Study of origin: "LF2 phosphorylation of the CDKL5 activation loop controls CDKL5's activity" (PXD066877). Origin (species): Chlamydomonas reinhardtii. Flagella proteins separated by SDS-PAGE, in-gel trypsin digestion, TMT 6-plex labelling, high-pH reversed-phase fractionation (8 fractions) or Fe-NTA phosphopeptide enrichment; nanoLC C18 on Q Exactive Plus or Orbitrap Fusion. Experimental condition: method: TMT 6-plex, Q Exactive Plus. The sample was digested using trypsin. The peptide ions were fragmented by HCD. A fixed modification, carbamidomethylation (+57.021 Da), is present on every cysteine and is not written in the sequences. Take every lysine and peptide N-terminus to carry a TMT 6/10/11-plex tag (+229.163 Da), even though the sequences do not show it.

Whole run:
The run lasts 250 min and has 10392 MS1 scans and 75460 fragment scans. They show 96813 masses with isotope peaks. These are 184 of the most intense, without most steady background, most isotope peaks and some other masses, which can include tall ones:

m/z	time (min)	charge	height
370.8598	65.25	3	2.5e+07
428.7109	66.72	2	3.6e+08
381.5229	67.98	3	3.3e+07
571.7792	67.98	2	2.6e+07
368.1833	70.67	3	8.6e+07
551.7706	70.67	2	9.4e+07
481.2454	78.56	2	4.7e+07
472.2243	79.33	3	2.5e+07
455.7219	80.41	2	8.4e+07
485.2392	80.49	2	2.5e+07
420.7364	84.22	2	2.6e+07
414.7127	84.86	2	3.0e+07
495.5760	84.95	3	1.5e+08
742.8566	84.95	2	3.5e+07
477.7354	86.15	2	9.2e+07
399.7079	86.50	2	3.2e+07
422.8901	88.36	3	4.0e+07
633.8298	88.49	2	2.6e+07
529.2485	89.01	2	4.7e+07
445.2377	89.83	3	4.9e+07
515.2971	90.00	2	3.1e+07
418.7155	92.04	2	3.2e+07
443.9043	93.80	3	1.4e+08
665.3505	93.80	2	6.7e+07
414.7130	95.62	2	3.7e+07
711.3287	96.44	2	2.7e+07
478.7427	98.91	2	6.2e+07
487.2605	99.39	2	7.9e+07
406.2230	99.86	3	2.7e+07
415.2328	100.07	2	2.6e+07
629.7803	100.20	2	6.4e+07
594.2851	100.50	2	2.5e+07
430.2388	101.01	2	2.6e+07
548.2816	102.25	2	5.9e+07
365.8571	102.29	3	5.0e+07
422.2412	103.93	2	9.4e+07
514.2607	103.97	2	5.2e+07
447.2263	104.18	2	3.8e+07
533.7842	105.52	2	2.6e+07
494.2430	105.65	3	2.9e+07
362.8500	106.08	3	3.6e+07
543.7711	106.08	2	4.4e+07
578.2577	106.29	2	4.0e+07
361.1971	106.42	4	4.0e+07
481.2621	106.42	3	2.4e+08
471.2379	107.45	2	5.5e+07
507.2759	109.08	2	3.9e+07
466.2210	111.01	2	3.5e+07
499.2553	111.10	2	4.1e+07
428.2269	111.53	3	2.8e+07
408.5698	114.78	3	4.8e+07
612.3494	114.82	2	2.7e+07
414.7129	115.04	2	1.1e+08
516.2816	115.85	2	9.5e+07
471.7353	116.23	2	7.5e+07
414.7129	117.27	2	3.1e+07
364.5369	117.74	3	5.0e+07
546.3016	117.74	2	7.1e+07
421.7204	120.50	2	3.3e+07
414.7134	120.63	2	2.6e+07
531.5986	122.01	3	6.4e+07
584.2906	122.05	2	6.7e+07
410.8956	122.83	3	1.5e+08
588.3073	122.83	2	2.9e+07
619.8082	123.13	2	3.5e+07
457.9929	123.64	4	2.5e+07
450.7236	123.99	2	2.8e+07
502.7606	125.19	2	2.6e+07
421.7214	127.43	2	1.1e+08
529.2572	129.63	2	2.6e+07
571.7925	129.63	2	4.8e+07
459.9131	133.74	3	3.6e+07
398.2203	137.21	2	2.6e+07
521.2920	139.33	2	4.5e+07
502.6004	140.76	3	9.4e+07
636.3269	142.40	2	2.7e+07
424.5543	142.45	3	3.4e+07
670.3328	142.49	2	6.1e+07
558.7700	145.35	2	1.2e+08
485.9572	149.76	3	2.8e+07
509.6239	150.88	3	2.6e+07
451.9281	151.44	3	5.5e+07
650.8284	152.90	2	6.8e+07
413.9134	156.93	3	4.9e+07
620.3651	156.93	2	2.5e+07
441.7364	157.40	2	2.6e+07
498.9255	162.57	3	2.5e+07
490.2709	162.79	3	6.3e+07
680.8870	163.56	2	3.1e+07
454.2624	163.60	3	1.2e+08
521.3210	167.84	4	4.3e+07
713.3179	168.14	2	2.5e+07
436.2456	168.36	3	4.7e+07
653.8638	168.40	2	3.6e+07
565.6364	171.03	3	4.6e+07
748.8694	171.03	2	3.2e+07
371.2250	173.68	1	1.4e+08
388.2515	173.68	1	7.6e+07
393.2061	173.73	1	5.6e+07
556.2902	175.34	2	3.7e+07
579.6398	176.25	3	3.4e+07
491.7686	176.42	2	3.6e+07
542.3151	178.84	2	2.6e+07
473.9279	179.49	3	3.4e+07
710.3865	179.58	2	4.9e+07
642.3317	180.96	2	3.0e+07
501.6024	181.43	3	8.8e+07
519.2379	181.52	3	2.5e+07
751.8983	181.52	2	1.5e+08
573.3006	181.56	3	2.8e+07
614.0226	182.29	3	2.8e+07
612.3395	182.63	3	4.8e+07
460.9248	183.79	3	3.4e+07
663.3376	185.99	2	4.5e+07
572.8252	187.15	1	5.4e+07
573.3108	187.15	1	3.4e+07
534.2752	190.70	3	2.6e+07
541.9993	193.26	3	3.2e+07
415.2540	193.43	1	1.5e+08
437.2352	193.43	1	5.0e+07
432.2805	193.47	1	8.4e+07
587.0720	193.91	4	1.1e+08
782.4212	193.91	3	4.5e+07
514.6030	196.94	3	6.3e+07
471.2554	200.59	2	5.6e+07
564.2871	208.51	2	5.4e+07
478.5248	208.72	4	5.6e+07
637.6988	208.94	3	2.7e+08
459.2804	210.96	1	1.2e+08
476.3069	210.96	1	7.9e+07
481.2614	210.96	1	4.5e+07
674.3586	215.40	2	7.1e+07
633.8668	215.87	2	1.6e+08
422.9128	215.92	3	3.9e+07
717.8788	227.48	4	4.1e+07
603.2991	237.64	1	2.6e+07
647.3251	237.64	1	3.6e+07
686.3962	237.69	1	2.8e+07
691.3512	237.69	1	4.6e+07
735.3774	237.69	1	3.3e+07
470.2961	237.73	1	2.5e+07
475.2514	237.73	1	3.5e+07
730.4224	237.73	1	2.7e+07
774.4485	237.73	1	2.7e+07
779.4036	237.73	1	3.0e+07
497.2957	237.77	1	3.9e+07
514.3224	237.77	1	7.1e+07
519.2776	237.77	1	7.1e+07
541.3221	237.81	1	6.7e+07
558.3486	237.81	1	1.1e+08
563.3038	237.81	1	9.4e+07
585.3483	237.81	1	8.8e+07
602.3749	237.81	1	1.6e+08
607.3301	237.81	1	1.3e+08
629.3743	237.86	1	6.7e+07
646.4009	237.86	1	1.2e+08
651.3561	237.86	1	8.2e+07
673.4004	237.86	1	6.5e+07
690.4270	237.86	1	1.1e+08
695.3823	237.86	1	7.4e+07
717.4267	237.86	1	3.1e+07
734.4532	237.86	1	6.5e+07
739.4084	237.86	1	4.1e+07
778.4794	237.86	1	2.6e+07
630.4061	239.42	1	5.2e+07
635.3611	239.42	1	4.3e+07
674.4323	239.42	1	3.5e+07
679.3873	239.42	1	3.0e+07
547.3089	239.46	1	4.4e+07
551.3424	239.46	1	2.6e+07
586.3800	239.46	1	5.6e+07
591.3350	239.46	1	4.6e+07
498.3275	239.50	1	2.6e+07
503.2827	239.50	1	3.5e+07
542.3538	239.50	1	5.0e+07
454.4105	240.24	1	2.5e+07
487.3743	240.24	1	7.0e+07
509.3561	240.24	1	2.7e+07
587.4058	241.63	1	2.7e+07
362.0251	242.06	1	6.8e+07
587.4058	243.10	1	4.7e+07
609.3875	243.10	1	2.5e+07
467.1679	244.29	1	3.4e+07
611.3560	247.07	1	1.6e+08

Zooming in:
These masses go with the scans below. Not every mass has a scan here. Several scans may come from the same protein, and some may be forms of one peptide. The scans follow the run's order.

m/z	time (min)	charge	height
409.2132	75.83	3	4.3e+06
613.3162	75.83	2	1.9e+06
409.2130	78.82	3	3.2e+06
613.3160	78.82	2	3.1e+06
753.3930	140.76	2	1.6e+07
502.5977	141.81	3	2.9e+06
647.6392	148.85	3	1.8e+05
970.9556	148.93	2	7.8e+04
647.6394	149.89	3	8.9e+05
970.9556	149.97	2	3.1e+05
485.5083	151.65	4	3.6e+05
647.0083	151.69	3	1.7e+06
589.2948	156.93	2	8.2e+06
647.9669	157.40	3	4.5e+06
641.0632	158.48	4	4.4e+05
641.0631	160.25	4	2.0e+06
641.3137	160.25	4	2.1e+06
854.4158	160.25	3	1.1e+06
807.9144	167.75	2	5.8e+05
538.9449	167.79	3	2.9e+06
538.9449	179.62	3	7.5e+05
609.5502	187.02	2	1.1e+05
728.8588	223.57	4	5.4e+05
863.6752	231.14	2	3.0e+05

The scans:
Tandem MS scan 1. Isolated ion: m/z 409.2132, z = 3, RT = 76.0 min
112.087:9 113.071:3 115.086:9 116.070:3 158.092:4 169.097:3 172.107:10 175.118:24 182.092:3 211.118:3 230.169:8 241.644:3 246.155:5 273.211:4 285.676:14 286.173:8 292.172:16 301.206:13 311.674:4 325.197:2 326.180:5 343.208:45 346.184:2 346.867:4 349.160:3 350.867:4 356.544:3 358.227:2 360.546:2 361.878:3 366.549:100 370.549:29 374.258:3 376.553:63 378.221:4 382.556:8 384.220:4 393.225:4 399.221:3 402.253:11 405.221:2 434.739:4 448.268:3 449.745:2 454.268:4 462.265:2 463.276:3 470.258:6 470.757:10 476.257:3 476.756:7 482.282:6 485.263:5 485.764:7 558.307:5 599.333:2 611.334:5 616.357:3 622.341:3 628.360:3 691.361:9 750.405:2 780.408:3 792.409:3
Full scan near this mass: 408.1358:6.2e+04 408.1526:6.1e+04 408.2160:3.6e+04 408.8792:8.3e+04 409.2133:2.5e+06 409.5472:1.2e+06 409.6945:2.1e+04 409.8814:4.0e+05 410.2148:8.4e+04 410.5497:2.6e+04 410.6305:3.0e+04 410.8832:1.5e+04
Proposed peptide: ATSS(+79.97)ARPAR
Match confidence: possible
Alternative assignments: ATS(+79.97)SARPAR [possible]
Source protein: Uncharacterized protein (CHLRE_12g484900v5, A0A2K3D1R4)
Fragment matches (first sequence): {"376.553": "prec-H3PO4^3+", "343.208": "y(3)", "175.118": "y(1)", "285.676": "y(5)^2+", "301.206": "b(1)", "402.253": "b(2)", "172.107": "y(3)^2+", "112.087": "imm R-NH3", "230.169": "whole tag", "482.282": "y(4)-NH3", "246.155": "y(2)", "326.180": "y(3)-NH3", "558.307": "b(4)-H3PO4", "393.225": "b(6)-H3PO4^2+", "158.092": "y(1)-NH3", "273.211": "a(1)", "241.644": "y(4)-NH3^2+", "374.258": "a(2)", "325.197": "y(3)-H2O"}

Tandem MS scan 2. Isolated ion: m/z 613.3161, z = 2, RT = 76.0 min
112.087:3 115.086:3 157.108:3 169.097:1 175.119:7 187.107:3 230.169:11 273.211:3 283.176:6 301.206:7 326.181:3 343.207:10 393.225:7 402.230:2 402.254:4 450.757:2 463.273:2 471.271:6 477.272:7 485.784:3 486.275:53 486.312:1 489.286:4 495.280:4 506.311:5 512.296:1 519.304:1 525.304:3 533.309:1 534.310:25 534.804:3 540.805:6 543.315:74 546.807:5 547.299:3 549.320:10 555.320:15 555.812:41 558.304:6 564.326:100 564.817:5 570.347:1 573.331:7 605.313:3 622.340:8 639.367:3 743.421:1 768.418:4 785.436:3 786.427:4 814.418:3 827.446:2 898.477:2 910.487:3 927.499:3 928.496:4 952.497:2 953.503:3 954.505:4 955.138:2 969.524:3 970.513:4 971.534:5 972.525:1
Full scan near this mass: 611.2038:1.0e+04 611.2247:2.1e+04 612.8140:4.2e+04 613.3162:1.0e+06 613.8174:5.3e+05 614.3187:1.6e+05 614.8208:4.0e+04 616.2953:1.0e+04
Proposed peptide: ATSS(+79.97)ARPAR
Match confidence: confident
Alternative assignments: none in contention
Source protein: Uncharacterized protein (CHLRE_12g484900v5, A0A2K3D1R4)
Fragment matches: {"564.326": "prec-H3PO4^2+", "230.169": "whole tag", "343.207": "y(3)", "175.119": "y(1)", "301.206": "b(1)", "393.225": "b(6)-H3PO4^2+", "477.272": "b(8)-H3PO4^2+", "471.271": "b(3)-H2O", "558.304": "b(4)-H3PO4", "489.286": "b(3)", "402.254": "b(2)", "112.087": "imm R-NH3", "326.181": "y(3)-NH3", "273.211": "a(1)", "157.108": "y(1)-H2O", "639.367": "y(6)-H3PO4", "827.446": "y(8)-H3PO4", "570.347": "y(5)"}

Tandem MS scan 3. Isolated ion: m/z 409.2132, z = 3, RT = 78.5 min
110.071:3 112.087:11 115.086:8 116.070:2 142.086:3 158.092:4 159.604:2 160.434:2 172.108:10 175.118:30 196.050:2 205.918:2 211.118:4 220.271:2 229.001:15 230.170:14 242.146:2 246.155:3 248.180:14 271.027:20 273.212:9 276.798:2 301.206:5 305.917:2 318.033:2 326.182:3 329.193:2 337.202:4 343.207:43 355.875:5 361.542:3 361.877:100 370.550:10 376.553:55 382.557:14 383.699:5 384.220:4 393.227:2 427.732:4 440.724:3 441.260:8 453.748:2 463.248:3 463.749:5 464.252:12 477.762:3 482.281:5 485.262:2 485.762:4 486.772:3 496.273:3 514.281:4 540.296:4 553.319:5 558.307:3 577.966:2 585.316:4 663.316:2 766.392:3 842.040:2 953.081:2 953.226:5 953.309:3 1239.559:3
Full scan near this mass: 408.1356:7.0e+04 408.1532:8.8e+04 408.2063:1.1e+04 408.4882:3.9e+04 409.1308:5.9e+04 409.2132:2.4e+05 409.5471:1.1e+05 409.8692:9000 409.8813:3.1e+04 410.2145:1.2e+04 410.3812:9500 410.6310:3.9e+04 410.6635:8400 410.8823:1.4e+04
The same neutral mass as scan 2, at another charge, but 2 min later. A modification may sit on another residue here, which would move the fragments between the two sites. The peaks in common include scan 2's b(1), y(1) and y(3).
Proposed peptide: ATS(+79.97)SARPAR
Match confidence: possible
Alternative assignments: AT(+79.97)SSARPAR [possible]
Source protein: Uncharacterized protein (CHLRE_12g484900v5, A0A2K3D1R4)
Fragment matches (first sequence): {"376.553": "prec-H3PO4^3+", "343.207": "y(3)", "175.118": "y(1)", "230.170": "whole tag", "112.087": "imm R-NH3", "172.108": "y(3)^2+", "273.212": "a(1)", "301.206": "b(1)", "553.319": "y(5)-NH3", "482.281": "y(4)-NH3", "158.092": "y(1)-NH3", "246.155": "y(2)", "326.182": "y(3)-NH3", "558.307": "b(4)-H3PO4", "393.227": "b(6)-H3PO4^2+", "329.193": "y(6)^2+"}

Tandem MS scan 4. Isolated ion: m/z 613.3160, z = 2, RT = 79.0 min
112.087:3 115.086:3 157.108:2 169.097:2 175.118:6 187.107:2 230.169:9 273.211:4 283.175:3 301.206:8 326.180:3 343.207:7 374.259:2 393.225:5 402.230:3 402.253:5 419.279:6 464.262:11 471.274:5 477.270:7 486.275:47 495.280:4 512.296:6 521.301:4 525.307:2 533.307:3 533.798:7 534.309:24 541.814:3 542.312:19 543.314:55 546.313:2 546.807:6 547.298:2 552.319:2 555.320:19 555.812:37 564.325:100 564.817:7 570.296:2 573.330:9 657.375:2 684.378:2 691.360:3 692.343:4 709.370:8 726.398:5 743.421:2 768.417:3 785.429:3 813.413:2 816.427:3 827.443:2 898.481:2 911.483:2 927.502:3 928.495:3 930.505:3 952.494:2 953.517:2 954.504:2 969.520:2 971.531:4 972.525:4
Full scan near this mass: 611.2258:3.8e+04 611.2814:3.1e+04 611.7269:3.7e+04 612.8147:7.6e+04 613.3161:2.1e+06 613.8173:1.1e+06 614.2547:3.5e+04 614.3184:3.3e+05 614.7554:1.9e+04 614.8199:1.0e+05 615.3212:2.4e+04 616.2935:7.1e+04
Same precursor as scan 2, but 3 min later. A modification may sit on another residue here, which would move the fragments between the two sites. Shared peaks include that scan's b(1), b(2), y(1) and y(3).
Proposed peptide: ATS(+79.97)SARPAR
Match confidence: probable
Alternative assignments: ATSS(+79.97)ARPAR [unlikely]
Source protein: Uncharacterized protein (CHLRE_12g484900v5, A0A2K3D1R4)
Fragment matches (first sequence): {"564.325": "prec-H3PO4^2+", "230.169": "whole tag", "301.206": "b(1)", "343.207": "y(3)", "477.270": "b(8)-H3PO4^2+", "175.118": "y(1)", "402.253": "b(2)", "393.225": "b(6)-H3PO4^2+", "471.274": "b(3)-H3PO4", "726.398": "y(7)-H3PO4", "273.211": "a(1)", "112.087": "imm R-NH3", "326.180": "y(3)-NH3", "374.259": "a(2)", "157.108": "y(1)-H2O", "657.375": "y(6)", "827.443": "y(8)-H3PO4"}

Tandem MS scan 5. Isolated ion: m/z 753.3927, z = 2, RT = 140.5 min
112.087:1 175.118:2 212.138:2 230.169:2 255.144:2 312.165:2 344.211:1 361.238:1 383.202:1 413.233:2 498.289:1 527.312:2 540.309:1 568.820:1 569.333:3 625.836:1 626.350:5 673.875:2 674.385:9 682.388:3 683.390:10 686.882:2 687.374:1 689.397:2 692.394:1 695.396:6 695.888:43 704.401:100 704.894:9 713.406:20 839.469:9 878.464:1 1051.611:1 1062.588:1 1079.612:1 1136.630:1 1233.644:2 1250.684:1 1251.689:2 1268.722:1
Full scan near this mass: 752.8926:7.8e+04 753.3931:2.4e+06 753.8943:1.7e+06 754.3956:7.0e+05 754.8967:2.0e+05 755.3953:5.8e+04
Proposed peptide: GGS(+79.97)RPGTAIAGPR
Match confidence: confident
Alternative assignments: none in contention
Source protein: Uncharacterized protein (CHLRE_12g484900v5, A0A2K3D1R4)
Fragment matches: {"704.401": "prec-H3PO4^2+", "839.469": "y(9)", "569.333": "b(4)-H3PO4", "312.165": "y(3)-NH3", "255.144": "y(2)-NH3", "230.169": "whole tag", "175.118": "y(1)", "413.233": "b(3)-H3PO4", "1136.630": "b(11)-H3PO4", "568.820": "b(11)-H3PO4^2+", "112.087": "imm R-NH3", "383.202": "y(4)-NH3", "1079.612": "b(10)-H3PO4", "498.289": "y(10)^2+", "540.309": "b(10)-H3PO4^2+", "344.211": "b(2)"}

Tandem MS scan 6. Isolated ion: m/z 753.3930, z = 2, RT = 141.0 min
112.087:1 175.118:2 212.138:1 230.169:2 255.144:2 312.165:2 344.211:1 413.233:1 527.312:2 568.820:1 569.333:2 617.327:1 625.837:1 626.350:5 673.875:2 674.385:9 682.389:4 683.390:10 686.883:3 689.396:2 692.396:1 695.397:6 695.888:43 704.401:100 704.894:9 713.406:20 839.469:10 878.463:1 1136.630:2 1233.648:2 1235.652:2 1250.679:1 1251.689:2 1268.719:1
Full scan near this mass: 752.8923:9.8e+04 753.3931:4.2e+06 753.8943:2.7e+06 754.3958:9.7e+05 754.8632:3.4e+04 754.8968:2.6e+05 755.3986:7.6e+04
Same precursor as scan 5. Shared peaks include scan 5's b(2), y(1) and y(9).
Proposed peptide: GGS(+79.97)RPGTAIAGPR
Match confidence: probable
Alternative assignments: none in contention
Source protein: Uncharacterized protein (CHLRE_12g484900v5, A0A2K3D1R4)
Fragment matches: {"704.401": "prec-H3PO4^2+", "839.469": "y(9)", "569.333": "b(4)-H3PO4", "230.169": "whole tag", "312.165": "y(3)-NH3", "175.118": "y(1)", "255.144": "y(2)-NH3", "1136.630": "b(11)-H3PO4", "413.233": "b(3)-H3PO4", "568.820": "b(11)-H3PO4^2+", "112.087": "imm R-NH3", "344.211": "b(2)"}

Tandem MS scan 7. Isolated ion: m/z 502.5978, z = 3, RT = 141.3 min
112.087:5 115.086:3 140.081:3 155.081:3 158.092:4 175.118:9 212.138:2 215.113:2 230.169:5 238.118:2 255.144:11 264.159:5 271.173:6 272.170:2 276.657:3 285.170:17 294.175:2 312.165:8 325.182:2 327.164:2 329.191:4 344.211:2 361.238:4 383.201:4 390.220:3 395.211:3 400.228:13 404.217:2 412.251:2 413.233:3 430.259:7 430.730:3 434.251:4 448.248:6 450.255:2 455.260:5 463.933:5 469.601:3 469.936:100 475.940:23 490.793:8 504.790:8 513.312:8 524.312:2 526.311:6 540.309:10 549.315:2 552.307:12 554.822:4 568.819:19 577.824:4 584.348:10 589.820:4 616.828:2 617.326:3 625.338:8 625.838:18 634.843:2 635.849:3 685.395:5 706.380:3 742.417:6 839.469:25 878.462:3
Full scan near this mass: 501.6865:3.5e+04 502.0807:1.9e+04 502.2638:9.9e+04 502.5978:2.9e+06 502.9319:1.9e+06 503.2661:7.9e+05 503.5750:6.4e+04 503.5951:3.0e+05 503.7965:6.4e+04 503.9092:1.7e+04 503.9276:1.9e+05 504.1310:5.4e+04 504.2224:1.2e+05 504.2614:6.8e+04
Same neutral mass as scan 6, at another charge and at about the same time. Recurring here: scan 6's b(2), y(1) and y(9).
Proposed peptide: GGS(+79.97)RPGTAIAGPR
Match confidence: confident
Alternative assignments: none in contention
Source protein: Uncharacterized protein (CHLRE_12g484900v5, A0A2K3D1R4)
Fragment matches: {"469.936": "prec-H3PO4^3+", "839.469": "y(9)", "568.819": "b(11)-H3PO4^2+", "285.170": "b(4)-H3PO4^2+", "400.228": "y(4)", "255.144": "y(2)-NH3", "584.348": "y(6)", "540.309": "b(10)-H3PO4^2+", "175.118": "y(1)", "513.312": "y(5)", "312.165": "y(3)-NH3", "504.790": "b(9)-H3PO4^2+", "742.417": "y(8)", "448.248": "b(8)-H3PO4^2+", "230.169": "whole tag", "112.087": "imm R-NH3", "685.395": "y(7)", "329.191": "y(3)", "158.092": "y(1)-NH3", "383.201": "y(4)-NH3", "155.081": "internal PG", "413.233": "b(3)-H3PO4", "327.164": "internal PGTA", "344.211": "b(2)", "272.170": "y(2)"}

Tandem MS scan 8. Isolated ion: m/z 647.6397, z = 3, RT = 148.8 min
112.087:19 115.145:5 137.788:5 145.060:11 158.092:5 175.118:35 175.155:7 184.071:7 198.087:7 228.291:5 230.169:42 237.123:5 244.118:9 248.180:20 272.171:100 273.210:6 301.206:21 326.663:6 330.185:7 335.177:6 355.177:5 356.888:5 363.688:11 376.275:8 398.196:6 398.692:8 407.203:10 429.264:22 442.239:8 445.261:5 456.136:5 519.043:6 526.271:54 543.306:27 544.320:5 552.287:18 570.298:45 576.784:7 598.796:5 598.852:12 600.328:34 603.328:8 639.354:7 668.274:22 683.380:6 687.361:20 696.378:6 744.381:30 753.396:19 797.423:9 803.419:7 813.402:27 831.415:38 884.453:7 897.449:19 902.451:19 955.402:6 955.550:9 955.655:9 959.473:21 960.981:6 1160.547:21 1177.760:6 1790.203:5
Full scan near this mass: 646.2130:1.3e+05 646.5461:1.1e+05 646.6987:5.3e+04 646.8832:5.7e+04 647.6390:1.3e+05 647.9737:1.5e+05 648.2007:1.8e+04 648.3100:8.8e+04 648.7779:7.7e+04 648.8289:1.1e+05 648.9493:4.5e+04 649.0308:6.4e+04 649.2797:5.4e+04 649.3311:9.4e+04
Proposed peptide: AQNGSGSAGSGGLGATS(+79.97)PR
Match confidence: probable
Alternative assignments: AQNGSGSAGSGGLGAT(+79.97)SPR [unlikely]
Source protein: Uncharacterized protein (CHLRE_12g484900v5, A0A2K3D1R4)
Fragment matches (first sequence): {"272.171": "y(2)", "570.298": "y(6)-H3PO4", "230.169": "whole tag", "831.415": "b(7)", "175.118": "y(1)", "600.328": "b(4)", "744.381": "b(6)", "813.402": "b(7)-H2O", "543.306": "b(3)", "429.264": "b(2)", "668.274": "y(6)", "1160.547": "b(12)", "959.473": "b(9)", "301.206": "b(1)", "687.361": "b(5)", "902.451": "b(8)", "112.087": "imm R-NH3", "145.060": "internal GS", "797.423": "y(9)-H3PO4", "442.239": "y(4)-H3PO4", "803.419": "a(7)", "273.210": "a(1)", "683.380": "y(7)-H3PO4", "158.092": "y(1)-NH3"}

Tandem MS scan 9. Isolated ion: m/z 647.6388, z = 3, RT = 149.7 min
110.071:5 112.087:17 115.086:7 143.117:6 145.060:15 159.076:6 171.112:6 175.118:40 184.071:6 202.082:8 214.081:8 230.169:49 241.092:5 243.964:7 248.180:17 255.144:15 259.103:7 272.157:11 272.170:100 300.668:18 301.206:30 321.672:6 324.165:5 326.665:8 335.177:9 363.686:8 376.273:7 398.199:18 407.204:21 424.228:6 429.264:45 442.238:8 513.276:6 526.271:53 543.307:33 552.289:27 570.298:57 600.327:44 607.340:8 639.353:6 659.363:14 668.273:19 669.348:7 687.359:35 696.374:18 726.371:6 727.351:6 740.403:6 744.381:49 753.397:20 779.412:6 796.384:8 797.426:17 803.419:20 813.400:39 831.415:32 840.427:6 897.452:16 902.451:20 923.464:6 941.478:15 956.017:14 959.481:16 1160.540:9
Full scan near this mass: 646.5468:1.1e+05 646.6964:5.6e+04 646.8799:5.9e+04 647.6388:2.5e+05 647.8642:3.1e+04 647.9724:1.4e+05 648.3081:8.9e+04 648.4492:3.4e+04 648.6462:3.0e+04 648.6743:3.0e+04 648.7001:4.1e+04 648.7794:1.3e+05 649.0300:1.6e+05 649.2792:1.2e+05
Same precursor as scan 8. The peaks in common include scan 8's b(5), b(6), b(7), b(8), b(12), y(1), y(2) and y(6).
Proposed peptide: AQNGSGSAGSGGLGATS(+79.97)PR
Match confidence: probable
Alternative assignments: AQNGSGSAGSGGLGAT(+79.97)SPR [unlikely]
Source protein: Uncharacterized protein (CHLRE_12g484900v5, A0A2K3D1R4)
Fragment matches (first sequence): {"272.170": "y(2)", "570.298": "y(6)-H3PO4", "230.169": "whole tag", "744.381": "b(6)", "429.264": "b(2)", "600.327": "b(4)", "175.118": "y(1)", "813.400": "b(7)-H2O", "687.359": "b(5)", "543.307": "b(3)", "831.415": "b(7)", "301.206": "b(1)", "902.451": "b(8)", "803.419": "a(7)", "668.273": "y(6)", "797.426": "y(9)-H3PO4", "112.087": "imm R-NH3", "145.060": "internal GS", "255.144": "y(2)-NH3", "659.363": "a(5)", "1160.540": "b(12)", "202.082": "internal GSG", "442.238": "y(4)-H3PO4", "259.103": "internal NGS", "669.348": "b(5)-H2O", "727.351": "b(6)-NH3", "740.403": "y(8)-H3PO4", "171.112": "internal GL", "159.076": "internal SA", "184.071": "internal GSG-H2O", "513.276": "y(5)-H3PO4", "143.117": "internal GL-CO", "726.371": "b(6)-H2O", "241.092": "internal NGS-H2O"}

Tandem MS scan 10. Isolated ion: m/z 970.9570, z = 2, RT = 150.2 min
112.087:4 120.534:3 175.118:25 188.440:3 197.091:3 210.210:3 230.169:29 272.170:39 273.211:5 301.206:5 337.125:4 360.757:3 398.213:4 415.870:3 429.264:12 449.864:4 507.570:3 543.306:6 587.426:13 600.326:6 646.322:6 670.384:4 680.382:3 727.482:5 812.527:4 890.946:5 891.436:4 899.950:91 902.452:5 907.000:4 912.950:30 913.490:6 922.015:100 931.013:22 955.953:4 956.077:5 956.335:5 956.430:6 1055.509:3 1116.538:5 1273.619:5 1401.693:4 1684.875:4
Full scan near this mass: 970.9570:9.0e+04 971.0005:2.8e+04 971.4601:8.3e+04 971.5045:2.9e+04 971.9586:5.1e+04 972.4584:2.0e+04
Same neutral mass as scan 8, in a different charge state. Recurring here: scan 8's b(1), b(2), b(3), b(4), b(8), y(1) and y(2).
Proposed peptide: AQNGSGSAGSGGLGATS(+79.97)PR
Match confidence: probable
Alternative assignments: none in contention
Source protein: Uncharacterized protein (CHLRE_12g484900v5, A0A2K3D1R4)
Fragment matches: {"272.170": "y(2)", "230.169": "whole tag", "175.118": "y(1)", "429.264": "b(2)", "600.326": "b(4)", "543.306": "b(3)", "273.211": "a(1)", "902.452": "b(8)", "1273.619": "b(13)", "301.206": "b(1)", "1401.693": "b(15)", "112.087": "imm R-NH3"}

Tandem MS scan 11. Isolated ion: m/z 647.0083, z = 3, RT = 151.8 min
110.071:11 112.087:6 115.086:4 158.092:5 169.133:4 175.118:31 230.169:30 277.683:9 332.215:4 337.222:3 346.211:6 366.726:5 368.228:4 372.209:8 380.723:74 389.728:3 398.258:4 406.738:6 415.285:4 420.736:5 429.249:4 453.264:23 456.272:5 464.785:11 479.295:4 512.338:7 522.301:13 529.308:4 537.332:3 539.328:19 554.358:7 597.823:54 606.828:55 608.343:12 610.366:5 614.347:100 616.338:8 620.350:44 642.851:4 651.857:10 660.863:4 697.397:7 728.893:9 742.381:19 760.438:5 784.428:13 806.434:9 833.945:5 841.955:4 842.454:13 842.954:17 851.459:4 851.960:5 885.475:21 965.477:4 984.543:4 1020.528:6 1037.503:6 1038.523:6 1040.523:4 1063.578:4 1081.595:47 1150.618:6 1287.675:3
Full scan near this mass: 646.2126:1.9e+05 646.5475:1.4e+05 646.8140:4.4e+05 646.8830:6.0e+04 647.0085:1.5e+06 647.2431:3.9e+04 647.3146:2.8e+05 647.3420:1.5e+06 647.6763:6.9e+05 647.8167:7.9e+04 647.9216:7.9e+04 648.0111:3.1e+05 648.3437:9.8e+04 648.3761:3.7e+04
Proposed peptide: PARHS(+79.97)PVTSSAPGPLR
Match confidence: confident
Alternative assignments: none in contention
Source protein: Uncharacterized protein (CHLRE_12g484900v5, A0A2K3D1R4)
Fragment matches: {"614.347": "prec-H3PO4^3+", "380.723": "b(5)-H3PO4^2+", "1081.595": "y(11)", "175.118": "y(1)", "230.169": "whole tag", "885.475": "y(9)", "539.328": "y(5)", "522.301": "y(5)-NH3", "784.428": "y(8)", "110.071": "imm H", "651.857": "b(11)-H3PO4^2+", "277.683": "b(3)^2+", "728.893": "b(13)-H3PO4^2+", "616.338": "b(10)-H3PO4^2+", "554.358": "b(3)", "697.397": "y(7)", "1150.618": "y(12)-H3PO4", "346.211": "b(4)^2+", "112.087": "imm R-NH3", "1037.503": "b(7)-NH3", "760.438": "b(5)-H3PO4", "610.366": "y(6)", "158.092": "y(1)-NH3", "398.258": "b(2)", "429.249": "b(6)-H3PO4^2+", "368.228": "y(3)-NH3", "1063.578": "y(11)-H2O", "529.308": "b(8)-H3PO4^2+", "984.543": "y(10)", "1287.675": "y(13)-H3PO4", "537.332": "b(3)-NH3"}

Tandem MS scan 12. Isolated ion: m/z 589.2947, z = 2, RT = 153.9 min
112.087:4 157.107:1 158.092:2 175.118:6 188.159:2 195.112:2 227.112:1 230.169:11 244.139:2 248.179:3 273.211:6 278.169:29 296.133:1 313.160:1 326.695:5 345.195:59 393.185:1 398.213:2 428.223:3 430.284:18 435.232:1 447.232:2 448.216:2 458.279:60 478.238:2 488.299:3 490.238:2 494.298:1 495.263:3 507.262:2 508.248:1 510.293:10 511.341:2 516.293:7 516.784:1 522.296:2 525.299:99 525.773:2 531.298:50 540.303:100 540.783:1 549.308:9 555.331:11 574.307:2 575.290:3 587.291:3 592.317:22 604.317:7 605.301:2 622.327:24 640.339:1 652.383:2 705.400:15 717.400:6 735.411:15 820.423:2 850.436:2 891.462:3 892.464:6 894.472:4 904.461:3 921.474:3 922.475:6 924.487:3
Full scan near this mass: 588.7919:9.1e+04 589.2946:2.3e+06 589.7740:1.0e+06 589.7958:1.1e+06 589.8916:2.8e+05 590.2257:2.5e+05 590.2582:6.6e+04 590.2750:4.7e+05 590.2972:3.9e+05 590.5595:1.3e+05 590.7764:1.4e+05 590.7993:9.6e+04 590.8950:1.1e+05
Proposed peptide: DIPPPSS(+79.97)R
Match confidence: probable
Alternative assignments: DIPPPS(+79.97)SR [unlikely]
Source protein: Uncharacterized protein (CHLRE_12g484900v5, A0A2K3D1R4)
Fragment matches (first sequence): {"540.303": "prec-H3PO4^2+", "458.279": "b(2)", "345.195": "b(1)", "622.327": "y(6)-H3PO4", "430.284": "a(2)", "735.411": "y(7)-H3PO4", "230.169": "whole tag", "555.331": "b(3)", "175.118": "y(1)", "112.087": "imm R-NH3", "428.223": "y(4)-H3PO4", "244.139": "y(2)-H3PO4", "195.112": "internal PP", "158.092": "y(1)-NH3", "652.383": "b(4)", "157.107": "y(1)-H2O"}

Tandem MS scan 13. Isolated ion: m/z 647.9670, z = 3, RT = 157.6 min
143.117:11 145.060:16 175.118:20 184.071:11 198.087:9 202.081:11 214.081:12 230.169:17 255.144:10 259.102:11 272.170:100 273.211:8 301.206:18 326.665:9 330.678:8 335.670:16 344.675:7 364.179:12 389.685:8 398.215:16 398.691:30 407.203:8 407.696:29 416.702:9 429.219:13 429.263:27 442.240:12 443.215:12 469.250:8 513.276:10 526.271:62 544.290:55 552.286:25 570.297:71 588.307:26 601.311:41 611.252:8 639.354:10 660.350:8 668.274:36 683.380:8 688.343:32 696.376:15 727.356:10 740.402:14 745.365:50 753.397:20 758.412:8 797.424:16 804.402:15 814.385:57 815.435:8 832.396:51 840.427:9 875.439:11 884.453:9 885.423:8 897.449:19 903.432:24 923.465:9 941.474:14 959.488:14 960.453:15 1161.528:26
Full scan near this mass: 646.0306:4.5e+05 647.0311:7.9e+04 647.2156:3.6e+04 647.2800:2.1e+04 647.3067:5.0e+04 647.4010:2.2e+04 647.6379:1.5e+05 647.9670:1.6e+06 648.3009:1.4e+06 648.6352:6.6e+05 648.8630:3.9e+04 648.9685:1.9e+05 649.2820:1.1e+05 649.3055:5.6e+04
Relative to scan 10, the neutral mass is about 0.98 Da heavier. Shared peaks include scan 10's b(1), b(2), y(1) and y(2). Shifted by that mass: scan 10's b(3) to 544.290, b(4) to 601.311, b(8) to 903.432.
Proposed peptide: AQN(+0.98)GSGSAGSGGLGATS(+79.97)PR
Match confidence: probable
Alternative assignments: none in contention
Source protein: Uncharacterized protein (CHLRE_12g484900v5, A0A2K3D1R4)
Fragment matches: {"272.170": "y(2)", "570.297": "y(6)-H3PO4", "814.385": "b(7)-H2O", "544.290": "b(3)", "832.396": "b(7)", "745.365": "b(6)", "601.311": "b(4)", "668.274": "y(6)", "688.343": "b(5)", "429.263": "b(2)", "1161.528": "b(12)", "903.432": "b(8)", "175.118": "y(1)", "301.206": "b(1)", "230.169": "whole tag", "797.424": "y(9)-H3PO4", "145.060": "internal GS", "960.453": "b(9)", "804.402": "a(7)", "941.474": "y(11)-H3PO4", "740.402": "y(8)-H3PO4", "442.240": "y(4)-H3PO4", "184.071": "internal GSG-H2O", "202.081": "internal GSG", "259.102": "internal GSGG", "875.439": "a(8)", "513.276": "y(5)-H3PO4", "727.356": "b(6)-H2O", "255.144": "y(2)-NH3", "884.453": "y(10)-H3PO4", "885.423": "b(8)-H2O", "683.380": "y(7)-H3PO4", "611.252": "y(5)", "660.350": "a(5)", "273.211": "a(1)"}

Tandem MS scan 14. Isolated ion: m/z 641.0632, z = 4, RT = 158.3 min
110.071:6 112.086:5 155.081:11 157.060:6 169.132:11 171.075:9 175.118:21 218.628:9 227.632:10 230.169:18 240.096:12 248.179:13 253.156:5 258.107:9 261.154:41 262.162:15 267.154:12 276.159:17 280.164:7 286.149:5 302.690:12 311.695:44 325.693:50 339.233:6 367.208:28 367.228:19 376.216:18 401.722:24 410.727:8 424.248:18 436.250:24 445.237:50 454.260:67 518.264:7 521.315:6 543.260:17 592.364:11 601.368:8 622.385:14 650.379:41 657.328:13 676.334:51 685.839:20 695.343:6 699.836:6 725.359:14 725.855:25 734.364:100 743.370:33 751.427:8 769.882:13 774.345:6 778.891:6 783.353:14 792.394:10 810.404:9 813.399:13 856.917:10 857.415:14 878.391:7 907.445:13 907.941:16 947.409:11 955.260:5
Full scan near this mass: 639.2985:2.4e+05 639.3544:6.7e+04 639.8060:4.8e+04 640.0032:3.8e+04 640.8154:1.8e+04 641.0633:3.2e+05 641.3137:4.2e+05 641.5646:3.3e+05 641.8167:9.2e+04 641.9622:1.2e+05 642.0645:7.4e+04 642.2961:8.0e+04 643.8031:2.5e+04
Proposed peptide: HSPVTSSAPGPLRS(+79.97)SN(+0.98)GTSQQR
Match confidence: likely
Alternative assignments: none in contention
Source protein: Uncharacterized protein (CHLRE_12g484900v5, A0A2K3D1R4), if the peptide is right
Fragment matches: {"734.364": "y(14)-H3PO4^2+", "454.260": "b(2)", "676.334": "y(6)", "325.693": "b(4)^2+", "650.379": "b(4)", "367.208": "b(5)-H2O^2+", "436.250": "b(2)-H2O", "175.118": "y(1)", "685.839": "y(13)-H3PO4^2+", "367.228": "b(1)", "230.169": "whole tag", "376.216": "b(5)^2+", "276.159": "b(3)^2+", "907.941": "y(18)-H3PO4^2+ 13C", "622.385": "a(4)", "857.415": "y(17)-H3PO4^2+ 13C", "783.353": "y(14)^2+", "813.399": "y(16)-H3PO4^2+", "657.328": "y(12)-H3PO4^2+", "769.882": "y(15)-H3PO4^2+", "907.445": "y(18)-H3PO4^2+", "267.154": "b(3)-H2O^2+", "947.409": "y(9)-H3PO4", "155.081": "internal PG", "856.917": "y(17)-H3PO4^2+", "227.632": "b(2)^2+", "218.628": "b(2)-H2O^2+", "751.427": "b(5)", "410.727": "b(6)-H2O^2+", "518.264": "y(4)", "878.391": "y(8)", "521.315": "internal PGPLR", "339.233": "a(1)", "110.071": "imm H", "112.086": "imm R-NH3", "286.149": "y(2)-NH3"}

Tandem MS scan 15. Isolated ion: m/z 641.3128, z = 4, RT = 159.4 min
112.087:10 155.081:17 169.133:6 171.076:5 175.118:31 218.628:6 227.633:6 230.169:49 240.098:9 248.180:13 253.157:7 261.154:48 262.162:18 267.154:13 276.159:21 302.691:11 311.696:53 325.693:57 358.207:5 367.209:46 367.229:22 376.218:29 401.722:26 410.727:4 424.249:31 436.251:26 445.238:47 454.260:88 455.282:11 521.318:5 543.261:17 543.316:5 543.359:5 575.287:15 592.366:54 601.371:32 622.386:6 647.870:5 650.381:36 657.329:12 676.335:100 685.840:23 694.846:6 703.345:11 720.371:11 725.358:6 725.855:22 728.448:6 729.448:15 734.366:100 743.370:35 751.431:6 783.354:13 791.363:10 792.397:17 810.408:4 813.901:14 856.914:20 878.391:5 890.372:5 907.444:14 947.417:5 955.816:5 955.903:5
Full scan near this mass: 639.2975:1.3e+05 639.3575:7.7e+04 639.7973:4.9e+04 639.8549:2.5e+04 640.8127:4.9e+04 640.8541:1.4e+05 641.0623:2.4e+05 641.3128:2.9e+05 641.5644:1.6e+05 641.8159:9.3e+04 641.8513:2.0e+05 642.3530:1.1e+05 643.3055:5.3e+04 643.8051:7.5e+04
Proposed peptide: HSPVTS(+79.97)SAPGPLRSSN(+0.98)GTSQQR at M+1
Match confidence: possible
Alternative assignments: none in contention
Source protein: Uncharacterized protein (CHLRE_12g484900v5, A0A2K3D1R4), if the peptide is right
Fragment matches: {"676.335": "y(6)", "734.366": "y(14)-H2O^2+", "454.260": "b(2)", "325.693": "b(4)^2+", "230.169": "whole tag", "367.209": "b(5)-H2O^2+", "650.381": "b(4)", "743.370": "y(14)^2+", "175.118": "y(1)", "376.218": "b(5)^2+", "436.251": "b(2)-H2O", "685.840": "y(13)-H2O^2+", "367.229": "b(1)", "276.159": "b(3)^2+", "856.914": "y(17)-H3PO4^2+", "155.081": "internal PG", "907.444": "y(18)-H3PO4^2+", "267.154": "b(3)-H2O^2+", "657.329": "y(12)-H2O^2+", "791.363": "y(7)", "112.087": "imm R-NH3", "218.628": "b(2)-H2O^2+", "751.431": "b(5)", "694.846": "y(13)^2+", "227.633": "b(2)^2+", "622.386": "a(4)", "947.417": "y(9)-H2O", "521.318": "internal PGPLR", "878.391": "y(8)", "410.727": "b(6)-H3PO4^2+"}

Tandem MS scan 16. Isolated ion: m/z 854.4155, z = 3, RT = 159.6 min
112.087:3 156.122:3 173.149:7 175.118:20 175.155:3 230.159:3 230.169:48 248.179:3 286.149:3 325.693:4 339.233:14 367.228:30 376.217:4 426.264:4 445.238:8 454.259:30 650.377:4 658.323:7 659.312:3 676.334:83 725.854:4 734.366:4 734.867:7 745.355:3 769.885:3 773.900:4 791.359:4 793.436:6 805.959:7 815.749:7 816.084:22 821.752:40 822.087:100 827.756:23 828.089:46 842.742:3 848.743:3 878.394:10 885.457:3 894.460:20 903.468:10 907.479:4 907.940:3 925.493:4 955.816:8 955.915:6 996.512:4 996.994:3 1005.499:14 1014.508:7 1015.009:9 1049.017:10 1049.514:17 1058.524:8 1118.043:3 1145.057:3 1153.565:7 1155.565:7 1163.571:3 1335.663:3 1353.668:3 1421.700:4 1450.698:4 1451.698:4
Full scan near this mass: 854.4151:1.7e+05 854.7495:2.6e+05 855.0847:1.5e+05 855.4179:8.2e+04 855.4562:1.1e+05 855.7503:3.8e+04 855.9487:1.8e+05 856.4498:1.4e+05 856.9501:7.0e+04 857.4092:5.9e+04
Proposed peptide: HSPVTSSAPGPLRSSN(+0.98)GT(+79.97)SQQR
Match confidence: probable
Alternative assignments: none in contention
Source protein: Uncharacterized protein (CHLRE_12g484900v5, A0A2K3D1R4)
Fragment matches: {"822.087": "prec-H3PO4^3+ 13C", "230.169": "whole tag", "821.752": "prec-H3PO4^3+", "367.228": "b(1)", "454.259": "b(2)", "894.460": "b(16)-H2O^2+", "175.118": "y(1)", "1049.514": "y(21)-H3PO4^2+ 13C", "339.233": "a(1)", "1005.499": "y(20)-H3PO4^2+", "903.468": "b(16)^2+", "1049.017": "y(21)-H3PO4^2+", "734.867": "y(14)-H3PO4^2+ 13C", "658.323": "y(6)-H3PO4", "793.436": "b(14)-H2O^2+", "734.366": "y(14)-H3PO4^2+", "376.217": "b(5)^2+", "426.264": "a(2)", "325.693": "b(4)^2+", "907.479": "b(7)-H2O", "650.377": "b(4)", "925.493": "b(7)", "112.087": "imm R-NH3", "286.149": "y(2)-NH3", "848.743": "prec-NH3^3+", "769.885": "y(15)-H3PO4^2+"}

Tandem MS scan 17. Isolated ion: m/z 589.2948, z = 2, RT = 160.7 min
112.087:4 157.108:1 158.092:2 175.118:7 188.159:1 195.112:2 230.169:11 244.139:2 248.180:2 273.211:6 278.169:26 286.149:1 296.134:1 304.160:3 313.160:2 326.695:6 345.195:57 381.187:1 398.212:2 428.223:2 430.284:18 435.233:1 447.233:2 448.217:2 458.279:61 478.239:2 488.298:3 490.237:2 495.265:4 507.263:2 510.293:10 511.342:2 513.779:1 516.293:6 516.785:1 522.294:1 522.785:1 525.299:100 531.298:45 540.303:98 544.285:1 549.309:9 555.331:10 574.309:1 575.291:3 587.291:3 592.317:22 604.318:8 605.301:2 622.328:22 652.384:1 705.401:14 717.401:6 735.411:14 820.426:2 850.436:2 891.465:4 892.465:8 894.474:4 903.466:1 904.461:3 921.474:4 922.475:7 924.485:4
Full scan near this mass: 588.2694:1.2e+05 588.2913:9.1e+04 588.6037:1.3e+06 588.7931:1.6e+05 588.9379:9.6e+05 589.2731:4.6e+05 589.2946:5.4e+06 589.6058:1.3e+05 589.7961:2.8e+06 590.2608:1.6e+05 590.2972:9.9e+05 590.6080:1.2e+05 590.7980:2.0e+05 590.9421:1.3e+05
The same precursor as scan 12, but 7 min later. Recurring here: scan 12's b(1), b(2), b(3), b(4) and y(1).
Proposed peptide: DIPPPSS(+79.97)R
Match confidence: probable
Alternative assignments: DIPPPS(+79.97)SR [unlikely]
Source protein: Uncharacterized protein (CHLRE_12g484900v5, A0A2K3D1R4)
Fragment matches (first sequence): {"540.303": "prec-H3PO4^2+", "458.279": "b(2)", "345.195": "b(1)", "622.328": "y(6)-H3PO4", "430.284": "a(2)", "735.411": "y(7)-H3PO4", "230.169": "whole tag", "555.331": "b(3)", "175.118": "y(1)", "112.087": "imm R-NH3", "428.223": "y(4)-H3PO4", "244.139": "y(2)-H3PO4", "195.112": "internal PP", "158.092": "y(1)-NH3", "652.384": "b(4)", "157.108": "y(1)-H2O"}

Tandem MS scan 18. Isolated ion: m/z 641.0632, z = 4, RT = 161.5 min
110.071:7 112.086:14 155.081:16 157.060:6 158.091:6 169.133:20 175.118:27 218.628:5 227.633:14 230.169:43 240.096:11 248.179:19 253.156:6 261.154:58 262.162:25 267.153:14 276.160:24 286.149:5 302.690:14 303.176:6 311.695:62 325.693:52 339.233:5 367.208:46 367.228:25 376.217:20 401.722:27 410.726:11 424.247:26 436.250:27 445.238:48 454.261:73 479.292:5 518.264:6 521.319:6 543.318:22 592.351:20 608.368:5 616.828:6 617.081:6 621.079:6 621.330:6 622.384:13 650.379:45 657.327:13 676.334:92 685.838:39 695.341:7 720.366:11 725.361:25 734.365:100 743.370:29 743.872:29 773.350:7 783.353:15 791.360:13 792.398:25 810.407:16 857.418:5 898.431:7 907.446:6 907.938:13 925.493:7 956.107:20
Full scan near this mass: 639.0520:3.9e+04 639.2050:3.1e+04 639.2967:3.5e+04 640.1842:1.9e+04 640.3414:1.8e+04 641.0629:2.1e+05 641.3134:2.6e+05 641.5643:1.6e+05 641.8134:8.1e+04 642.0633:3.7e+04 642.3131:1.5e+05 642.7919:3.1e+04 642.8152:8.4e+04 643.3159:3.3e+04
Same neutral mass as scan 16, in a different charge state, but 2 min later. A modification may sit on another residue here, which would move the fragments between the two sites. Recurring here: scan 16's b(1), b(2), b(4), b(4)^2+, b(5)^2+, b(7) and y(1).
Proposed peptide: HSPVTSSAPGPLRS(+79.97)SN(+0.98)GTSQQR
Match confidence: probable
Alternative assignments: none in contention
Source protein: Uncharacterized protein (CHLRE_12g484900v5, A0A2K3D1R4)
Fragment matches: {"734.365": "y(14)-H3PO4^2+", "676.334": "y(6)", "454.261": "b(2)", "325.693": "b(4)^2+", "367.208": "b(5)-H2O^2+", "650.379": "b(4)", "230.169": "whole tag", "685.838": "y(13)-H3PO4^2+", "436.250": "b(2)-H2O", "175.118": "y(1)", "367.228": "b(1)", "276.160": "b(3)^2+", "376.217": "b(5)^2+", "155.081": "internal PG", "783.353": "y(14)^2+", "112.086": "imm R-NH3", "227.633": "b(2)^2+", "267.153": "b(3)-H2O^2+", "791.360": "y(7)", "622.384": "a(4)", "657.327": "y(12)-H3PO4^2+", "410.726": "b(6)-H2O^2+", "925.493": "b(7)", "110.071": "imm H", "773.350": "y(7)-H2O", "158.091": "y(1)-NH3", "521.319": "internal PGPLR", "518.264": "y(4)", "303.176": "y(2)", "907.446": "y(18)-H3PO4^2+", "339.233": "a(1)", "286.149": "y(2)-NH3", "218.628": "b(2)-H2O^2+"}

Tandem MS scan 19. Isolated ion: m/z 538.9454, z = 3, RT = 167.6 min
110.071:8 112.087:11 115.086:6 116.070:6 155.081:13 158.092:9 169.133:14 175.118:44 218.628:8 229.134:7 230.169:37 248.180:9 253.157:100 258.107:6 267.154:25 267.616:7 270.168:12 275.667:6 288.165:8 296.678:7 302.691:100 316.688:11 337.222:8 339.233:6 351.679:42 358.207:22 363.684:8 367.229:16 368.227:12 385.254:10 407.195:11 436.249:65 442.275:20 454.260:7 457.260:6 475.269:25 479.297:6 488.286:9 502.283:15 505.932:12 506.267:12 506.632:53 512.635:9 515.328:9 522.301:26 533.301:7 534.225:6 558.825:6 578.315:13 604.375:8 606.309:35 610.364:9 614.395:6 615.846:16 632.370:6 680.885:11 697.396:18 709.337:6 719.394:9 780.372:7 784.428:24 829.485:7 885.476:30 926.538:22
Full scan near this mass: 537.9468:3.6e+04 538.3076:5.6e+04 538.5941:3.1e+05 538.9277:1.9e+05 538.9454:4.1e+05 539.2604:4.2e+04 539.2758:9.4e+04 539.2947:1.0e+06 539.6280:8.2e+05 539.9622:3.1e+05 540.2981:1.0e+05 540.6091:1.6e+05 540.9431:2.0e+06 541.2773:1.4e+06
Compared with scan 11, this peptide measures about 324.19 Da lighter. Shared peaks include scan 11's y(1), y(6), y(7), y(8) and y(9).
Proposed peptide: HS(+79.97)PVTSSAPGPLR
Match confidence: confident
Alternative assignments: none in contention
Source protein: Uncharacterized protein (CHLRE_12g484900v5, A0A2K3D1R4)
Fragment matches: {"436.249": "b(2)-H3PO4", "175.118": "y(1)", "230.169": "whole tag", "885.476": "y(9)", "522.301": "y(5)-NH3", "267.154": "b(3)-H3PO4^2+", "784.428": "y(8)", "442.275": "y(4)", "697.396": "y(7)", "367.229": "b(1)", "270.168": "y(5)^2+", "368.227": "y(3)-NH3", "316.688": "b(4)-H3PO4^2+", "112.087": "imm R-NH3", "407.195": "b(5)-H2O^2+", "385.254": "y(3)", "610.364": "y(6)", "158.092": "y(1)-NH3", "218.628": "b(2)-H3PO4^2+", "110.071": "imm H", "533.301": "b(3)-H3PO4", "267.616": "b(2)^2+", "534.225": "b(2)", "632.370": "b(4)-H3PO4", "339.233": "a(1)"}

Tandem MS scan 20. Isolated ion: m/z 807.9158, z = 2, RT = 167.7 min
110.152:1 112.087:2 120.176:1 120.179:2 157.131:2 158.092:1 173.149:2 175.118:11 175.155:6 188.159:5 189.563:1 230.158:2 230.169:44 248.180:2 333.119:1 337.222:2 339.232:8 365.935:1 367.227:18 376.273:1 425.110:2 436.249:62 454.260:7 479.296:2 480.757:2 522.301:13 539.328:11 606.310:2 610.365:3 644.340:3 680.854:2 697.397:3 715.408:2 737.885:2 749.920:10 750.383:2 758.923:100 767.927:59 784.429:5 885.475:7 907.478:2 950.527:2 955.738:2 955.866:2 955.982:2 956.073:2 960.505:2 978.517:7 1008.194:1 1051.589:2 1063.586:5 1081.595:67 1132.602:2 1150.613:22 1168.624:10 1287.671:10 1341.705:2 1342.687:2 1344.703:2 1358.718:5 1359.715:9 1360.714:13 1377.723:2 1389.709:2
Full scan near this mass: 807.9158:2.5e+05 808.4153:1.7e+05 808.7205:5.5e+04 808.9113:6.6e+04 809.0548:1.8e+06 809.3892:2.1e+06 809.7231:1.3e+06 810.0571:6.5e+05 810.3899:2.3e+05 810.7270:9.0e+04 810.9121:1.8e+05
Same neutral mass as scan 19, in a different charge state and at about the same time. Recurring here: that scan's b(1), y(1), y(6), y(7), y(8) and y(9).
Proposed peptide: HS(+79.97)PVTSSAPGPLR
Match confidence: confident
Alternative assignments: none in contention
Source protein: Uncharacterized protein (CHLRE_12g484900v5, A0A2K3D1R4)
Fragment matches: {"758.923": "prec-H3PO4^2+", "1081.595": "y(11)", "436.249": "b(2)-H3PO4", "230.169": "whole tag", "1150.613": "y(12)-H3PO4", "367.227": "b(1)", "522.301": "y(5)-NH3", "175.118": "y(1)", "539.328": "y(5)", "339.232": "a(1)", "885.475": "y(9)", "978.517": "b(8)-H3PO4", "1063.586": "y(11)-H2O", "784.429": "y(8)", "697.397": "y(7)", "610.365": "y(6)", "112.087": "imm R-NH3", "907.478": "b(7)-H3PO4", "158.092": "y(1)-NH3"}

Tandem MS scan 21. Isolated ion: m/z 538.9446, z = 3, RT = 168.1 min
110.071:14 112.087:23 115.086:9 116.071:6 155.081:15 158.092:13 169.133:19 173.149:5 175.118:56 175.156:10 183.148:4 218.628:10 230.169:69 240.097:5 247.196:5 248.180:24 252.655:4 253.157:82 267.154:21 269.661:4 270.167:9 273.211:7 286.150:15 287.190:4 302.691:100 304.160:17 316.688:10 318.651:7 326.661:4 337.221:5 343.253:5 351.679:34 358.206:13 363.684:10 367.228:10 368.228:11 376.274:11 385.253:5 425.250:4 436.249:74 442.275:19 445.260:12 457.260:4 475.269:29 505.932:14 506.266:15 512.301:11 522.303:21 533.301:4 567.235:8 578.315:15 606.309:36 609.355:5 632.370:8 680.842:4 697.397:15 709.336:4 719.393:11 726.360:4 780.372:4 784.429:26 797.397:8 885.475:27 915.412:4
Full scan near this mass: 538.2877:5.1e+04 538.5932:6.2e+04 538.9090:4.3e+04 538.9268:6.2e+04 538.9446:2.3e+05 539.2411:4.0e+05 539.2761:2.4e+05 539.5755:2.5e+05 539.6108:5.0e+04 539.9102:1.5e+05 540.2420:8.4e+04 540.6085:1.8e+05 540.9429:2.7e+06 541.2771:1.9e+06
The same precursor as scan 19. Shared peaks include scan 19's b(1), y(1), y(3), y(4), y(5)^2+, y(7), y(8) and y(9).
Proposed peptide: HS(+79.97)PVTSSAPGPLR
Match confidence: confident
Alternative assignments: none in contention
Source protein: Uncharacterized protein (CHLRE_12g484900v5, A0A2K3D1R4)
Fragment matches: {"436.249": "b(2)-H3PO4", "230.169": "whole tag", "175.118": "y(1)", "885.475": "y(9)", "784.429": "y(8)", "112.087": "imm R-NH3", "267.154": "b(3)-H3PO4^2+", "522.303": "y(5)-NH3", "442.275": "y(4)", "697.397": "y(7)", "110.071": "imm H", "158.092": "y(1)-NH3", "368.228": "y(3)-NH3", "316.688": "b(4)-H3PO4^2+", "367.228": "b(1)", "218.628": "b(2)-H3PO4^2+", "270.167": "y(5)^2+", "632.370": "b(4)-H3PO4", "385.253": "y(3)", "425.250": "y(4)-NH3", "533.301": "b(3)-H3PO4"}

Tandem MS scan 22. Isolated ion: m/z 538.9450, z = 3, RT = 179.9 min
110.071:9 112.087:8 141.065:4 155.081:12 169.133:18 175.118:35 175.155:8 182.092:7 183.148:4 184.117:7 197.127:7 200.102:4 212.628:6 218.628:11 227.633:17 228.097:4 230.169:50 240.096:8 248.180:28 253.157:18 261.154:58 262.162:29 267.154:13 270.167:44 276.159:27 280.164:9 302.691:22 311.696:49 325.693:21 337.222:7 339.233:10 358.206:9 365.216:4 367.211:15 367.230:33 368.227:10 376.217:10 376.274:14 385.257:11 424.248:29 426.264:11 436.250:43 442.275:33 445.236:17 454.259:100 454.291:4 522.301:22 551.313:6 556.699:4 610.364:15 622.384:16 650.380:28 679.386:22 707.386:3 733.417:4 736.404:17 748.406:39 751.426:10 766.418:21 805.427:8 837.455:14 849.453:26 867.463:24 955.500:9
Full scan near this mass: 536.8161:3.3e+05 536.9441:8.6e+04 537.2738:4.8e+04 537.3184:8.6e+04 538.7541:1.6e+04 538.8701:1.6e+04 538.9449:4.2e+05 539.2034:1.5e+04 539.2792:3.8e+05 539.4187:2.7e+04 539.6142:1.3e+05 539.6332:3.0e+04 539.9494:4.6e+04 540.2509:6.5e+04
The same precursor as scan 19, but 12 min later. A modification may sit on another residue here, which would move the fragments between the two sites. The peaks in common include scan 19's b(1), y(1), y(3), y(4), y(5)^2+ and y(6).
Proposed peptide: HSPVTSS(+79.97)APGPLR
Match confidence: probable
Alternative assignments: HSPVTS(+79.97)SAPGPLR [unlikely]
Source protein: Uncharacterized protein (CHLRE_12g484900v5, A0A2K3D1R4)
Fragment matches (first sequence): {"454.259": "b(2)", "230.169": "whole tag", "270.167": "y(5)^2+", "436.250": "b(2)-H2O", "175.118": "y(1)", "367.230": "b(1)", "442.275": "y(4)", "650.380": "b(4)", "276.159": "b(3)^2+", "867.463": "y(9)-H3PO4", "679.386": "y(7)-H3PO4", "522.301": "y(5)-NH3", "766.418": "y(8)-H3PO4", "325.693": "b(4)^2+", "169.133": "internal PV-CO", "227.633": "b(2)^2+", "622.384": "a(4)", "367.211": "b(5)-H2O^2+", "610.364": "y(6)", "267.154": "b(3)-H2O^2+", "155.081": "internal PG", "426.264": "a(2)", "385.257": "y(3)", "218.628": "b(2)-H2O^2+", "376.217": "b(5)^2+", "368.227": "y(3)-NH3", "339.233": "a(1)", "751.426": "b(5)", "110.071": "imm H", "112.087": "imm R-NH3", "184.117": "b(1)^2+", "197.127": "internal PV", "551.313": "b(3)", "365.216": "internal PGPL", "733.417": "b(5)-H2O"}

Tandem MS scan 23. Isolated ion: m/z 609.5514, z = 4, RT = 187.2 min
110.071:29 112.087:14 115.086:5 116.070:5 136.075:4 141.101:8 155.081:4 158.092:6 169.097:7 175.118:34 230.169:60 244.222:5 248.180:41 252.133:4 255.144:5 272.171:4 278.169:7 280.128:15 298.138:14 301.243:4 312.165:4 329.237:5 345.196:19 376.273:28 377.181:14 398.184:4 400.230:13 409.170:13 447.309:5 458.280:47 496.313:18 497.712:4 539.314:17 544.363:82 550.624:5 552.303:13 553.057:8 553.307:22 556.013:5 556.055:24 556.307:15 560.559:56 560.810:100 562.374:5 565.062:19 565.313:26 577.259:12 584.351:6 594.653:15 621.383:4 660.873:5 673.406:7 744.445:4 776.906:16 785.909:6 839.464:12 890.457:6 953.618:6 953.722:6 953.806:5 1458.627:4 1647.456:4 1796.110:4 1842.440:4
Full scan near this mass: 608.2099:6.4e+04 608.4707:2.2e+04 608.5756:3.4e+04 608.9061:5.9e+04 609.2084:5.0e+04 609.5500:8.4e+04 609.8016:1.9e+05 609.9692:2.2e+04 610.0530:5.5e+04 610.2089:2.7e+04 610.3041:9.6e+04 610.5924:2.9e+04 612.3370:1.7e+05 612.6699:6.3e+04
Proposed peptide: DIPPPS(+79.97)S(+79.97)RGGSRPGTAIAGPR
Match confidence: unlikely
Alternative assignments: DIPPPSS(+79.97)RGGS(+79.97)RPGTAIAGPR [unlikely]; DIPPPS(+79.97)SRGGS(+79.97)RPGTAIAGPR [unlikely]
Source protein: Uncharacterized protein (CHLRE_12g484900v5, A0A2K3D1R4)
Fragment matches (first sequence): {"230.169": "whole tag", "458.280": "b(2)", "175.118": "y(1)", "345.196": "b(1)", "112.087": "imm R-NH3", "400.230": "y(4)", "839.464": "y(9)", "158.092": "y(1)-NH3", "584.351": "y(6)", "255.144": "y(2)-NH3", "272.171": "y(2)", "312.165": "y(3)-NH3"}

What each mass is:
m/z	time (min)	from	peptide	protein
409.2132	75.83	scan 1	ATSS(+79.97)ARPAR (site uncertain)	Uncharacterized protein (A0A2K3D1R4)
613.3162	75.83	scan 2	ATSS(+79.97)ARPAR	Uncharacterized protein (A0A2K3D1R4)
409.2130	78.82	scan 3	ATS(+79.97)SARPAR (site uncertain)	Uncharacterized protein (A0A2K3D1R4)
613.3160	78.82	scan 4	ATS(+79.97)SARPAR (site uncertain)	Uncharacterized protein (A0A2K3D1R4)
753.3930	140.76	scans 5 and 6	GGS(+79.97)RPGTAIAGPR	Uncharacterized protein (A0A2K3D1R4)
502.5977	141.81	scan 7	GGS(+79.97)RPGTAIAGPR	Uncharacterized protein (A0A2K3D1R4)
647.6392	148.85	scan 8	AQNGSGSAGSGGLGATS(+79.97)PR (site uncertain)	Uncharacterized protein (A0A2K3D1R4)
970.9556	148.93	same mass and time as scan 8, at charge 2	AQNGSGSAGSGGLGATS(+79.97)PR (site uncertain)	Uncharacterized protein (A0A2K3D1R4)
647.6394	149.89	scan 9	AQNGSGSAGSGGLGATS(+79.97)PR (site uncertain)	Uncharacterized protein (A0A2K3D1R4)
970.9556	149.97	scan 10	AQNGSGSAGSGGLGATS(+79.97)PR	Uncharacterized protein (A0A2K3D1R4)
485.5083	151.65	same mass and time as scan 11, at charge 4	PARHS(+79.97)PVTSSAPGPLR	Uncharacterized protein (A0A2K3D1R4)
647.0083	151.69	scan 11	PARHS(+79.97)PVTSSAPGPLR	Uncharacterized protein (A0A2K3D1R4)
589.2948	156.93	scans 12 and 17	DIPPPSS(+79.97)R (site uncertain)	Uncharacterized protein (A0A2K3D1R4)
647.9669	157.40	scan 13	AQN(+0.98)GSGSAGSGGLGATS(+79.97)PR	Uncharacterized protein (A0A2K3D1R4)
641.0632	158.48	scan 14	HSPVTSSAPGPLRS(+79.97)SN(+0.98)GTSQQR (uncertain)	Uncharacterized protein (A0A2K3D1R4), if the peptide is right
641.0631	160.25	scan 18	HSPVTSSAPGPLRS(+79.97)SN(+0.98)GTSQQR	Uncharacterized protein (A0A2K3D1R4)
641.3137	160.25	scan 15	HSPVTS(+79.97)SAPGPLRSSN(+0.98)GTSQQR at M+1 (uncertain)	Uncharacterized protein (A0A2K3D1R4), if the peptide is right
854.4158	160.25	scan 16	HSPVTSSAPGPLRSSN(+0.98)GT(+79.97)SQQR	Uncharacterized protein (A0A2K3D1R4)
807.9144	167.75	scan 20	HS(+79.97)PVTSSAPGPLR	Uncharacterized protein (A0A2K3D1R4)
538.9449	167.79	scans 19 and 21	HS(+79.97)PVTSSAPGPLR	Uncharacterized protein (A0A2K3D1R4)
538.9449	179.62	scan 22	HSPVTSS(+79.97)APGPLR (site uncertain)	Uncharacterized protein (A0A2K3D1R4)
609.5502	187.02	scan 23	DIPPPS(+79.97)S(+79.97)RGGSRPGTAIAGPR (site uncertain)	Uncharacterized protein (A0A2K3D1R4)
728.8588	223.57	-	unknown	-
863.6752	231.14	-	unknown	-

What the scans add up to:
- Scans 1, 2, 3, 4, 5, 6, 7, 8, 9, 10, 11, 12, 13, 16, 17, 18, 19, 20, 21, 22 and 23: 8 peptides of Uncharacterized protein (CHLRE_12g484900v5, A0A2K3D1R4). These scans cover residues 226-256 and 265-304 of its 547 residues. Scans 14 and 15 may belong here too.